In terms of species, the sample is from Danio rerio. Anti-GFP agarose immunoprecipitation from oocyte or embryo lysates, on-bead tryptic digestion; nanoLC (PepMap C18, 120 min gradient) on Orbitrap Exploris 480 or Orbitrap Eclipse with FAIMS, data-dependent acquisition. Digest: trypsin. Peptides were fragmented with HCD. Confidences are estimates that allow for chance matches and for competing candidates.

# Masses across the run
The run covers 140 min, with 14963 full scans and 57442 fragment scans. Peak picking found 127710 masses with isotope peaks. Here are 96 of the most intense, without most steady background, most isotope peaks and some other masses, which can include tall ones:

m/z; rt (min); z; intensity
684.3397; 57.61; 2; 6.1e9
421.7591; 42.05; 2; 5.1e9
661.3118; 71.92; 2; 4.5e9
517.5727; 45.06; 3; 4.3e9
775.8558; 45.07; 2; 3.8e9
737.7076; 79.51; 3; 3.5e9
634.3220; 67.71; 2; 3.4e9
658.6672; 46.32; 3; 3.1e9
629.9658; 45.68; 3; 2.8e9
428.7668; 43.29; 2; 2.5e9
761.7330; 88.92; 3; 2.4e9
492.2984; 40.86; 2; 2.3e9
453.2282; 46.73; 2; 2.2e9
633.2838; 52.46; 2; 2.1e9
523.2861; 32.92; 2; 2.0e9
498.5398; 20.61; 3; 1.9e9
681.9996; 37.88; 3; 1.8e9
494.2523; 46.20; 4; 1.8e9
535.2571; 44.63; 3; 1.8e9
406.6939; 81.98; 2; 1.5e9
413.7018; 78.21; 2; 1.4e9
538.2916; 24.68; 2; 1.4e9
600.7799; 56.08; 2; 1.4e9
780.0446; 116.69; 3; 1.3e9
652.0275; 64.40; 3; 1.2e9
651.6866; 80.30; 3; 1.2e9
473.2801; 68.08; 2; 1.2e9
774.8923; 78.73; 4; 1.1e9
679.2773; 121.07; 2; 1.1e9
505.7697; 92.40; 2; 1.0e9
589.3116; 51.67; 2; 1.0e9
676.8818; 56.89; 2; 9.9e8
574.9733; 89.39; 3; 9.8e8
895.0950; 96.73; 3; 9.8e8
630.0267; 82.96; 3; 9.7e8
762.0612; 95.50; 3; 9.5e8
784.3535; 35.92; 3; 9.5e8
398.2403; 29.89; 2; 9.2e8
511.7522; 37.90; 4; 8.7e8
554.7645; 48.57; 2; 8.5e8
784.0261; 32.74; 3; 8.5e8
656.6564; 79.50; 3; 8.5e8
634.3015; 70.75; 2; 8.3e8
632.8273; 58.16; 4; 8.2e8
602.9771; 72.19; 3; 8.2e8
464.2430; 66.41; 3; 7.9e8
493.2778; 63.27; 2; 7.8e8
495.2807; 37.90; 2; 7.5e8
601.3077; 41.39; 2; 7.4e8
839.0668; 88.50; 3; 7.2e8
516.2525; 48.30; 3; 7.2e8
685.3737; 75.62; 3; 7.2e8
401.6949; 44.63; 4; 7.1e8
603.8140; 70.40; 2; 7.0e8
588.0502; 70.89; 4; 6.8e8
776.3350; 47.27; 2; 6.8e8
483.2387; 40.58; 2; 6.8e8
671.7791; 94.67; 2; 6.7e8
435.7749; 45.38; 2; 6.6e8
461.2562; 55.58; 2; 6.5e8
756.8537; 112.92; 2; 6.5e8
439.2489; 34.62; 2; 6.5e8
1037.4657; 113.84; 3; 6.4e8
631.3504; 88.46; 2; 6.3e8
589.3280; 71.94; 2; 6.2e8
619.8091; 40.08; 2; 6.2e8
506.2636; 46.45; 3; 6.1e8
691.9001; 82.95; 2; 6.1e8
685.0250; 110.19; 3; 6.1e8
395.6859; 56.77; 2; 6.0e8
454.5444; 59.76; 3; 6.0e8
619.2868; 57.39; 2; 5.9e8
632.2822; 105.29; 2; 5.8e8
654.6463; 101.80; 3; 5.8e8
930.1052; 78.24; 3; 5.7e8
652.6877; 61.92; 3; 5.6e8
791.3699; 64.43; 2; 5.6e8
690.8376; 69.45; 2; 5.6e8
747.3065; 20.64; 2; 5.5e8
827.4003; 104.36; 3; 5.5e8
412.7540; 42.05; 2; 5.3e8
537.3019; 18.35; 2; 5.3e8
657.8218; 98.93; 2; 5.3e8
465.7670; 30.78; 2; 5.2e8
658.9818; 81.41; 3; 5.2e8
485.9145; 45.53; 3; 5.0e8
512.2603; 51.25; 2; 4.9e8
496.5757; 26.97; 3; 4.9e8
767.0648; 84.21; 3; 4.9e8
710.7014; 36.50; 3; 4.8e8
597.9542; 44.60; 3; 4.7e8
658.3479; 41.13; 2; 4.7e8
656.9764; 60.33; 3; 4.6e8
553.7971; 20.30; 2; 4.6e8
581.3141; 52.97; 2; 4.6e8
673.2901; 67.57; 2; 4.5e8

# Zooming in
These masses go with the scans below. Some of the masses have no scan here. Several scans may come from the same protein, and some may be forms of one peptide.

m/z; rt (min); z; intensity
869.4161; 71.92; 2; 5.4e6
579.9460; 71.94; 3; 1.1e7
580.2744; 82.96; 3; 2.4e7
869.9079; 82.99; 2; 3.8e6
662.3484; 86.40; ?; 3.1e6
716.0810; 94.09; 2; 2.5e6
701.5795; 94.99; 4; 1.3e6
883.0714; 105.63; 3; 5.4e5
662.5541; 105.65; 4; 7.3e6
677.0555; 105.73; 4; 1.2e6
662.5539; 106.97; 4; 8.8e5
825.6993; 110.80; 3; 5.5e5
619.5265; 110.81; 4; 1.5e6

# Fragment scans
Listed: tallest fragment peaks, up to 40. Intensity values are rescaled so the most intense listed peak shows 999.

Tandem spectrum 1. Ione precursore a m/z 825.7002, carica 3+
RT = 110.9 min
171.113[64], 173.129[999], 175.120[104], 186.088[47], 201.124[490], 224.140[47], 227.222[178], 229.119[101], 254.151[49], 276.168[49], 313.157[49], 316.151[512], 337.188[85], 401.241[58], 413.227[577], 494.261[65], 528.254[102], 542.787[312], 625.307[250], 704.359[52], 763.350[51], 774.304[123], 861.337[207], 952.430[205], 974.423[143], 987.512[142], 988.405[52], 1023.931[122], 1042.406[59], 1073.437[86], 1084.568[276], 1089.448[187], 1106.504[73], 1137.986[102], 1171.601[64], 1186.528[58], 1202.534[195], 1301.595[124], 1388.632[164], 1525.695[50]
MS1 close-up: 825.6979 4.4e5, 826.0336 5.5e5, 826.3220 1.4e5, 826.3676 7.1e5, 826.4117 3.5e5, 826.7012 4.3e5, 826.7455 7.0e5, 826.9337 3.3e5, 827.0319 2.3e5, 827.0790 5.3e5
Proposed peptide: SIDIATAC[+45.9877]EHSVLDLSC[+45.9877]PDHTR 0.90
Source protein: a variant or close relative of L-rhamnose-binding lectin ELEL-1-like (si:dkeyp-98a7.7, A0AC58IHW5)
Peak annotations: 173.129 = a2, 175.120 = y1, 201.124 = b2, 229.119 = ID internal, 276.168 = y2, 313.157 = y5(2+), 316.151 = b3, 413.227 = y3, 528.254 = y4, 625.307 = y5, 763.350 = y13(2+), 774.304 = y6, 861.337 = y7, 974.423 = y8, 988.405 = y17(2+), 1023.931 = y18(2+), 1089.448 = y9, 1137.986 = y20(2+), 1202.534 = y10, 1301.595 = y11, 1388.632 = y12, 1525.695 = y13

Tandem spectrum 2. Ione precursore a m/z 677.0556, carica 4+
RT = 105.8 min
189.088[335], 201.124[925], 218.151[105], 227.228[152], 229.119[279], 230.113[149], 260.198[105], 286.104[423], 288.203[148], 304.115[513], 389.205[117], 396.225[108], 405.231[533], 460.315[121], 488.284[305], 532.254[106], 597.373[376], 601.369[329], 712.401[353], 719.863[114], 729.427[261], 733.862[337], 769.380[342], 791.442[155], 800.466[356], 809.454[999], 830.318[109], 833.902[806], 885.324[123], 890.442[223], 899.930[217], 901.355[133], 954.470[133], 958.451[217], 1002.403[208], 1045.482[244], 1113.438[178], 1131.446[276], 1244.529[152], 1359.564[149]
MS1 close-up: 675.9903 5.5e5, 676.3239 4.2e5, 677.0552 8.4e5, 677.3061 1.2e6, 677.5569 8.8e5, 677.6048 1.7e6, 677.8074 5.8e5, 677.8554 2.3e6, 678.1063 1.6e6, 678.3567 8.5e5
Proposed peptide: STDIETAC[+45.9877]EHSVLDLSC[+45.9877]PDHTVIK 0.90
Source protein: a variant or close relative of L-rhamnose-binding lectin ELEL-1-like (si:dkeyp-98a7.7, A0AC58IHW5)
Peak annotations: 189.088 = b2, 260.198 = y2, 286.104 = b3-H2O, 304.115 = b3, 396.225 = y7-H2O(2+), 405.231 = y7(2+), 460.315 = y4, 597.373 = y5, 712.401 = y6, 791.442 = y7-H2O, 809.454 = y7, 958.451 = y8, 1045.482 = y9
Probably co-isolated: KLEGDSTELHDQIAELQAQIAELR/4 at m/z 677.60, with 288.203 = y2, 488.284 = y4, 601.369 = y5, 729.427 = y6, 800.466 = y7

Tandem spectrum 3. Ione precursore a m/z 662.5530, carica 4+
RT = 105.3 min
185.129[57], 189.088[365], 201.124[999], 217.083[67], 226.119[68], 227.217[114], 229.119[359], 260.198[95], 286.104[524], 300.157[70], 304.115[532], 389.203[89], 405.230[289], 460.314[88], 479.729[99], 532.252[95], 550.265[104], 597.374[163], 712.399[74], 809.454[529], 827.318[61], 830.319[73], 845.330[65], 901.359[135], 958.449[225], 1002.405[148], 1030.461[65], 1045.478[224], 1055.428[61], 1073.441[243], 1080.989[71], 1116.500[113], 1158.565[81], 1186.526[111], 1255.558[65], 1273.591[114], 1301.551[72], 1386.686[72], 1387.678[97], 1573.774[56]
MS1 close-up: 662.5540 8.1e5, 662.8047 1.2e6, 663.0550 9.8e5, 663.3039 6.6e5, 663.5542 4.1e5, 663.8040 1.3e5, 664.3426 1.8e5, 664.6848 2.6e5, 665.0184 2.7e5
Proposed peptide: STDIATAC[+45.9877]EHSVLDLSC[+45.9877]PDHTVIK 0.90
Source protein: a variant or close relative of L-rhamnose-binding lectin ELEL-1-like (si:dkeyp-98a7.7, A0AC58IHW5)
Peak annotations: 185.129 = IA internal, 189.088 = b2, 201.124 = LS internal, 217.083 = TD internal, 229.119 = DI internal, 260.198 = y2, 286.104 = b3-H2O, 300.157 = DIA internal, 304.115 = b3, 405.230 = y7(2+), 460.314 = y4, 479.729 = y8(2+), 550.265 = PDHTV internal, 597.374 = y5, 712.399 = y6, 809.454 = y7, 958.449 = y8, 1045.478 = y9, 1158.565 = y10, 1273.591 = y11, 1386.686 = y12, 1387.678 = y12+i

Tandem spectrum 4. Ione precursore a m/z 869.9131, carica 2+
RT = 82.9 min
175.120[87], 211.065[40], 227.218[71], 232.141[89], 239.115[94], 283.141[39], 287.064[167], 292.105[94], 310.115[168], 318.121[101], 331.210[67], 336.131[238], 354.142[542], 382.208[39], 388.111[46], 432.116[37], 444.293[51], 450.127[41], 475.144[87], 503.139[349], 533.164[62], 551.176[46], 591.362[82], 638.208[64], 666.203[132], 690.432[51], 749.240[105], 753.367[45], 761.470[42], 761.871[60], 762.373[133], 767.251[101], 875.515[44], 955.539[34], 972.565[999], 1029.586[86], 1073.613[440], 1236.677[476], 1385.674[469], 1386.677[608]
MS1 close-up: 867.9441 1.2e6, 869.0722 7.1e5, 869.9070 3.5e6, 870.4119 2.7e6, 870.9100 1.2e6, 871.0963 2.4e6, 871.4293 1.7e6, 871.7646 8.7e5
Proposed peptide: DTHC[+45.9877]YTPNAVFIVGR 0.90
Source protein: a variant or close relative of L-rhamnose-binding lectin ELEL-1-like (si:dkeyp-98a7.7, A0AC58IHW5)
Peak annotations: 175.120 = y1, 232.141 = y2, 239.115 = TH internal, 283.141 = PNA internal, 287.064 = HC[+45.9877] internal, 331.210 = y3, 336.131 = b3-H2O, 354.142 = b3, 382.208 = PNAV internal, 388.111 = THC[+45.9877] internal, 444.293 = y4, 450.127 = HC[+45.9877]Y internal, 475.144 = a4, 503.139 = b4, 551.176 = THC[+45.9877]Y internal, 591.362 = y5, 638.208 = a5, 666.203 = b5, 690.432 = y6, 749.240 = b6-H2O, 761.470 = y7, 761.871 = y13(2+), 767.251 = b6, 875.515 = y8, 955.539 = y9-NH3, 972.565 = y9, 1073.613 = y10, 1236.677 = y11, 1385.674 = y12, 1386.677 = y12+i

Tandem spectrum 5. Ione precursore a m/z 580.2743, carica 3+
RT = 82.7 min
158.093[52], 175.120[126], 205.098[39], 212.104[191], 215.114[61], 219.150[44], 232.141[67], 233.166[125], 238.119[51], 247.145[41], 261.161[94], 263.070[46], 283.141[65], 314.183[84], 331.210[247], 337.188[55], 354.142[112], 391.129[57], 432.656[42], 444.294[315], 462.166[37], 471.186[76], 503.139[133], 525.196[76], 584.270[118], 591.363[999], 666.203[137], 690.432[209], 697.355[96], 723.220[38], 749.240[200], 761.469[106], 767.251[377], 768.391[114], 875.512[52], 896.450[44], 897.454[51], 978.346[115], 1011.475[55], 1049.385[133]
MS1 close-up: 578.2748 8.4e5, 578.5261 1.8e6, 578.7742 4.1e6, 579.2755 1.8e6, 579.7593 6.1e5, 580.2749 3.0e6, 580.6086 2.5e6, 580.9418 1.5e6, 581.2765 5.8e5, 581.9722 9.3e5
The same neutral mass as scan 4, at another charge and at about the same time. Recurring here: scan 4's y1, y2, y3, y4, y5, y6, y7 and y8.
Proposed peptide: DTHC[+45.9877]YTPNAVFIVGR 0.90
Source protein: a variant or close relative of L-rhamnose-binding lectin ELEL-1-like (si:dkeyp-98a7.7, A0AC58IHW5)
Peak annotations: 158.093 = y1-NH3, 175.120 = y1, 212.104 = PN internal, 215.114 = y2-NH3, 219.150 = VF-CO internal, 232.141 = y2, 233.166 = FI-CO internal, 247.145 = VF internal, 261.161 = FI internal, 283.141 = PNA internal, 314.183 = y3-NH3, 331.210 = y3, 354.142 = b3, 432.656 = b7(2+), 444.294 = y4, 503.139 = b4, 525.196 = b9(2+), 591.363 = y5, 666.203 = b5, 690.432 = y6, 749.240 = b6-H2O, 761.469 = y7, 767.251 = b6, 875.512 = y8, 978.346 = b8, 1049.385 = b9

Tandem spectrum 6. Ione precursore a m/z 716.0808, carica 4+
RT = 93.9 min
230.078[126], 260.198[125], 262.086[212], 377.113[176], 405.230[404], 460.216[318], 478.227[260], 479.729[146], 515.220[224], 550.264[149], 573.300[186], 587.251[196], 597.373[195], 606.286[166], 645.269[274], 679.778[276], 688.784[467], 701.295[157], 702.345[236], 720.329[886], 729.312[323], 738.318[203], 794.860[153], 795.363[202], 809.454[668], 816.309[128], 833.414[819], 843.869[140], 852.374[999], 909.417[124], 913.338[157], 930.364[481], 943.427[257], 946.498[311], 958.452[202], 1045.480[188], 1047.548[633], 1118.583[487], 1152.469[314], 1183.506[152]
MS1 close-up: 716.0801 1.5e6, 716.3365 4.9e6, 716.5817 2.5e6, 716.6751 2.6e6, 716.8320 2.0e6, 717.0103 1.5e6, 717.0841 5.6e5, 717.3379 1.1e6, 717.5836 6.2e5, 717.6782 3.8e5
Relative to scan 2, this peptide measures about 156.10 Da heavier. The peaks in common include that scan's y2, y5, y7, y7(2+), y8 and y9. Moved by the same mass: scan 2's b3 to 460.216 (b4 here).
Proposed peptide: RSTDIETAC[+45.9877]EHSVLDLSC[+45.9877]PDHTVIK 0.90
Source protein: a variant or close relative of L-rhamnose-binding lectin ELEL-1-like (si:dkeyp-98a7.7, A0AC58IHW5)
Peak annotations: 260.198 = y2, 405.230 = y7(2+), 460.216 = b4, 479.729 = y8(2+), 550.264 = PDHTV internal, 573.300 = b5, 597.373 = y5, 606.286 = b16(3+), 645.269 = b11(2+), 679.778 = b12-H2O(2+), 688.784 = b12(2+), 702.345 = b6, 729.312 = b13-H2O(2+), 738.318 = b13(2+), 794.860 = b14(2+), 795.363 = b14(2+)+i, 809.454 = y7, 852.374 = b15(2+), 943.427 = b17-H2O(2+), 958.452 = y8, 1045.480 = y9, 1152.469 = b10
Probably co-isolated: NM(ox)DPLNDNVATLLNQSTDR/3 at m/z 716.34, with 262.086 = b2, 377.113 = b3, 478.227 = y4, 587.251 = b5, 701.295 = b6, 720.329 = y6, 833.414 = y7, 930.364 = b8, 946.498 = y8, 1047.548 = y9, 1118.583 = y10

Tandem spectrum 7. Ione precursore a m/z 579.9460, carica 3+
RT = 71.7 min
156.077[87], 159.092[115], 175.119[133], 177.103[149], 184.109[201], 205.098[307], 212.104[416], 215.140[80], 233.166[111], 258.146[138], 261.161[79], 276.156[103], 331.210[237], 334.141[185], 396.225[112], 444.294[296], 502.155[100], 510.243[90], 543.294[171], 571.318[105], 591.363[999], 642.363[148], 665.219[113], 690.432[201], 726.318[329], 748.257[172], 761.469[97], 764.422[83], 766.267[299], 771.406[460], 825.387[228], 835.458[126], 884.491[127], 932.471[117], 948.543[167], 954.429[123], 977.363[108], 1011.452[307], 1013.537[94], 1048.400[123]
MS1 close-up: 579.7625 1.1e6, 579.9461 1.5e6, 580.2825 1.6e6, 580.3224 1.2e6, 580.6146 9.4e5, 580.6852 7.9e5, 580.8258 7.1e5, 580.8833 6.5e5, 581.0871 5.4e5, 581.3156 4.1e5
Proposed peptide: NTHC[+45.9877]YTPNAVFIVGR 0.90
Source protein: a variant or close relative of L-rhamnose-binding lectin ELEL-1-like (si:dkeyp-98a7.7, A0AC58IHW5)
Peak annotations: 175.119 = y1, 331.210 = y3, 444.294 = y4, 502.155 = b4, 591.363 = y5, 642.363 = PNAVFI internal, 665.219 = b5, 690.432 = y6, 748.257 = b6-H2O, 761.469 = y7, 766.267 = b6, 977.363 = b8, 1048.400 = b9

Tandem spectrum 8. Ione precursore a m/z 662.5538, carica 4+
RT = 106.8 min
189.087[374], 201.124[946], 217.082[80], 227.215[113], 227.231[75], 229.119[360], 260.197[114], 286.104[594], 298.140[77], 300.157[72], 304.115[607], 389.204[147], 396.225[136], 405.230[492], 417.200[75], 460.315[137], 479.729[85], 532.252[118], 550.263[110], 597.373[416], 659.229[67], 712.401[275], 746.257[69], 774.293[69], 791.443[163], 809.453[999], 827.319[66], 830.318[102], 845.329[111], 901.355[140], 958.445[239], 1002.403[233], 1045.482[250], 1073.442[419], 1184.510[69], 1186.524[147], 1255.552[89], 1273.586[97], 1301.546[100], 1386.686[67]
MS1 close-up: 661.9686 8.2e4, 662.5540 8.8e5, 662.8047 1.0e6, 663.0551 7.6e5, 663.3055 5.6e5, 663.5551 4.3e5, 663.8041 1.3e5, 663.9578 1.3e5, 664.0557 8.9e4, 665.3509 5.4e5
Same precursor as scan 3, but 2 min later. Shared peaks include that scan's y6, y7, y7(2+), y8, y8(2+), y9, y11 and y12.
Proposed peptide: STDIATAC[+45.9877]EHSVLDLSC[+45.9877]PDHTVIK 0.90
Source protein: a variant or close relative of L-rhamnose-binding lectin ELEL-1-like (si:dkeyp-98a7.7, A0AC58IHW5)
Peak annotations: 189.087 = b2, 201.124 = LS internal, 217.082 = TD internal, 229.119 = DI internal, 260.197 = y2, 286.104 = b3-H2O, 300.157 = DIA internal, 304.115 = b3, 389.204 = a4, 396.225 = y7-H2O(2+), 405.230 = y7(2+), 417.200 = b4, 460.315 = y4, 479.729 = y8(2+), 550.263 = PDHTV internal, 597.373 = y5, 712.401 = y6, 791.443 = y7-H2O, 809.453 = y7, 958.445 = y8, 1045.482 = y9, 1273.586 = y11, 1386.686 = y12

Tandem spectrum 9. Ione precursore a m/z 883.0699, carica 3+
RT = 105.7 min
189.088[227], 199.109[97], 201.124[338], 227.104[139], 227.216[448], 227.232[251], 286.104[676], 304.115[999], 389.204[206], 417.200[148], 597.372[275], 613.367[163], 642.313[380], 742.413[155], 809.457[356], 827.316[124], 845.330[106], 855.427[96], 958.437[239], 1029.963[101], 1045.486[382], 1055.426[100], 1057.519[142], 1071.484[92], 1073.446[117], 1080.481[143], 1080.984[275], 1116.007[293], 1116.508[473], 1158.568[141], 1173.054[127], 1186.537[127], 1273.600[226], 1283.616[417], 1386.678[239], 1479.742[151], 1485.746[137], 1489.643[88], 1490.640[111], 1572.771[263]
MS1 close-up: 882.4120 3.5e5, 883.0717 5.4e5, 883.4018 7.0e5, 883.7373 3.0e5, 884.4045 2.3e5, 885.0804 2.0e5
The same neutral mass as scan 8, at another charge. Shared peaks include scan 8's b2, b3, b4, y5, y7, y9, y11 and y12.
Proposed peptide: STDIATAC[+45.9877]EHSVLDLSC[+45.9877]PDHTVIK 0.90
Source protein: a variant or close relative of L-rhamnose-binding lectin ELEL-1-like (si:dkeyp-98a7.7, A0AC58IHW5)
Peak annotations: 189.088 = b2, 201.124 = LS internal, 286.104 = b3-H2O, 304.115 = b3, 389.204 = a4, 417.200 = b4, 597.372 = y5, 642.313 = b7-H2O, 809.457 = y7, 855.427 = y15(2+), 1029.963 = y18(2+), 1045.486 = y9, 1071.484 = y19-H2O(2+), 1080.481 = y19(2+), 1080.984 = y19(2+)+i, 1116.007 = y20(2+), 1116.508 = y20(2+)+i, 1158.568 = y10, 1273.600 = y11, 1386.678 = y12, 1485.746 = y13, 1489.643 = b14, 1490.640 = b14+i, 1572.771 = y14

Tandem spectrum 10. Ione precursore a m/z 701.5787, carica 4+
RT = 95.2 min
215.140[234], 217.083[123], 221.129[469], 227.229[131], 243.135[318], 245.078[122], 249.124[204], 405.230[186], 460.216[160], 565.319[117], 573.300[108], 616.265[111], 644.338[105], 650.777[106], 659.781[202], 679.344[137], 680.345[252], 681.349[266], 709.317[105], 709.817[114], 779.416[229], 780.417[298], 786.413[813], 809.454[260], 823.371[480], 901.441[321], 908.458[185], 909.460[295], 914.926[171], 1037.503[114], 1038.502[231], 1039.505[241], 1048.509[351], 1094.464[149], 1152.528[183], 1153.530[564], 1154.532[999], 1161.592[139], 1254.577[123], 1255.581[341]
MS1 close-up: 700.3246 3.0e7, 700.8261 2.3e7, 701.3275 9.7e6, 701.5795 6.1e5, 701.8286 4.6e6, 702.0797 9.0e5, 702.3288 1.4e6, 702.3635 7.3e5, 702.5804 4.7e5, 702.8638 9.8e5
Against scan 9, the neutral mass is about 156.10 Da heavier. The peaks in common include scan 9's y7. Moved by the same mass: that scan's b3 to 460.216 (b4 here), b4 to 573.300 (b5 here).
Proposed peptide: RSTDIATAC[+45.9877]EHSVLDLSC[+45.9877]PDHTVIK 0.90
Source protein: a variant or close relative of L-rhamnose-binding lectin ELEL-1-like (si:dkeyp-98a7.7, A0AC58IHW5)
Peak annotations: 405.230 = y7(2+), 460.216 = b4, 573.300 = b5, 616.265 = b11(2+), 644.338 = b6, 650.777 = b12-H2O(2+), 659.781 = b12(2+), 709.317 = b13(2+), 709.817 = b13(2+)+i, 809.454 = y7, 823.371 = b15(2+), 1094.464 = b10, 1255.581 = y11-H2O

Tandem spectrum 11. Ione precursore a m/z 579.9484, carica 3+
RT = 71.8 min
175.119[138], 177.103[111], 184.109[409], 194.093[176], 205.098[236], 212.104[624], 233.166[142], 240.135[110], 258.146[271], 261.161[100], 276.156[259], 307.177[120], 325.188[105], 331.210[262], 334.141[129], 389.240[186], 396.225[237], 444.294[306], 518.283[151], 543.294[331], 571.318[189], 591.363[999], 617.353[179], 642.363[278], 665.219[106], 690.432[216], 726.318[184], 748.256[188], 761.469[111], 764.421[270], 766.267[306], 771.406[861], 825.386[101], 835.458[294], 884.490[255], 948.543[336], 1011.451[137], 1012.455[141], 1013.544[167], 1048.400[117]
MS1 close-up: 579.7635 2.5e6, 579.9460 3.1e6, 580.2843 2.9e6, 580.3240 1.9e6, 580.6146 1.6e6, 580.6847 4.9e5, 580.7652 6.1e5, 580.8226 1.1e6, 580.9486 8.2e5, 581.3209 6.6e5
The same precursor as scan 7 and at about the same time. Recurring here: scan 7's b6, b9, y1, y3, y4, y5, y6 and y7.
Proposed peptide: NTHC[+45.9877]YTPNAVFIVGR 0.90
Source protein: a variant or close relative of L-rhamnose-binding lectin ELEL-1-like (si:dkeyp-98a7.7, A0AC58IHW5)
Peak annotations: 175.119 = y1, 331.210 = y3, 444.294 = y4, 591.363 = y5, 642.363 = PNAVFI internal, 665.219 = b5, 690.432 = y6, 748.256 = b6-H2O, 761.469 = y7, 766.267 = b6, 1048.400 = b9

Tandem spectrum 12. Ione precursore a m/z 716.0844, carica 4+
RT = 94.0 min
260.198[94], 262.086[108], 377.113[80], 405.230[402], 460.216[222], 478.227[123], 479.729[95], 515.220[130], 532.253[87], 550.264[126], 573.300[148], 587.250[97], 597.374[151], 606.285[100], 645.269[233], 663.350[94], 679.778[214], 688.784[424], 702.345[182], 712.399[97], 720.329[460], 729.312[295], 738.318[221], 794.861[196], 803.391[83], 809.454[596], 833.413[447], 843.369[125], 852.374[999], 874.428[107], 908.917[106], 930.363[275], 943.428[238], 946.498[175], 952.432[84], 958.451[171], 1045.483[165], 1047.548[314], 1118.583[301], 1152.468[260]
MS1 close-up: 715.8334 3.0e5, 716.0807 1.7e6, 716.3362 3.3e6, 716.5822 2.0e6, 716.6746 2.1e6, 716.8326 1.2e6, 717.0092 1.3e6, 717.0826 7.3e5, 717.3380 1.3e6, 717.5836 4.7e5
The same precursor as scan 6 and at about the same time. The peaks in common include that scan's b16(3+), y2, y5, y7, y7(2+), y8, y8(2+) and y9.
Proposed peptide: RSTDIETAC[+45.9877]EHSVLDLSC[+45.9877]PDHTVIK 0.90
Source protein: a variant or close relative of L-rhamnose-binding lectin ELEL-1-like (si:dkeyp-98a7.7, A0AC58IHW5)
Peak annotations: 260.198 = y2, 405.230 = y7(2+), 460.216 = b4, 479.729 = y8(2+), 550.264 = PDHTV internal, 573.300 = b5, 597.374 = y5, 606.285 = b16(3+), 645.269 = b11(2+), 663.350 = PDHTVI internal, 679.778 = b12-H2O(2+), 688.784 = b12(2+), 702.345 = b6, 712.399 = y6, 729.312 = b13-H2O(2+), 738.318 = b13(2+), 794.861 = b14(2+), 803.391 = b7, 809.454 = y7, 843.369 = b15-H2O(2+), 852.374 = b15(2+), 874.428 = b8, 908.917 = b16(2+), 943.428 = b17-H2O(2+), 952.432 = b17(2+), 958.451 = y8, 1045.483 = y9, 1152.468 = b10
Probably co-isolated: NM(ox)DPLNDNVATLLNQSTDR/3 at m/z 716.34, with 262.086 = b2, 377.113 = b3, 478.227 = y4, 587.250 = b5, 720.329 = y6, 833.413 = y7, 930.363 = b8, 946.498 = y8, 1047.548 = y9, 1118.583 = y10

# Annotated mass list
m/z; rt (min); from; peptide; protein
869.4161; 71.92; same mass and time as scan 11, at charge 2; NTHC[+45.9877]YTPNAVFIVGR; a variant or close relative of si:dkeyp-98a7.7
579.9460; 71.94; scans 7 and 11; NTHC[+45.9877]YTPNAVFIVGR; a variant or close relative of si:dkeyp-98a7.7
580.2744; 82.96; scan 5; DTHC[+45.9877]YTPNAVFIVGR; a variant or close relative of si:dkeyp-98a7.7
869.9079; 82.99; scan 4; DTHC[+45.9877]YTPNAVFIVGR; a variant or close relative of si:dkeyp-98a7.7
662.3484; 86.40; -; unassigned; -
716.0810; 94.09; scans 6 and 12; RSTDIETAC[+45.9877]EHSVLDLSC[+45.9877]PDHTVIK; a variant or close relative of si:dkeyp-98a7.7
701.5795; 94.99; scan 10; RSTDIATAC[+45.9877]EHSVLDLSC[+45.9877]PDHTVIK; a variant or close relative of si:dkeyp-98a7.7
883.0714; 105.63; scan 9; STDIATAC[+45.9877]EHSVLDLSC[+45.9877]PDHTVIK; a variant or close relative of si:dkeyp-98a7.7
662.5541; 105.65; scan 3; STDIATAC[+45.9877]EHSVLDLSC[+45.9877]PDHTVIK; a variant or close relative of si:dkeyp-98a7.7
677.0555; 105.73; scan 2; STDIETAC[+45.9877]EHSVLDLSC[+45.9877]PDHTVIK; a variant or close relative of si:dkeyp-98a7.7
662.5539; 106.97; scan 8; STDIATAC[+45.9877]EHSVLDLSC[+45.9877]PDHTVIK; a variant or close relative of si:dkeyp-98a7.7
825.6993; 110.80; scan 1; SIDIATAC[+45.9877]EHSVLDLSC[+45.9877]PDHTR; a variant or close relative of si:dkeyp-98a7.7
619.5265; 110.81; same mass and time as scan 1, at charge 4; SIDIATAC[+45.9877]EHSVLDLSC[+45.9877]PDHTR; a variant or close relative of si:dkeyp-98a7.7

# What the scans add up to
- Scans 1, 2, 3, 4, 5, 6, 7, 8, 9, 10, 11 and 12: 7 peptides of L-rhamnose-binding lectin ELEL-1-like (si:dkeyp-98a7.7, A0AC58IHW5) or of its close relatives.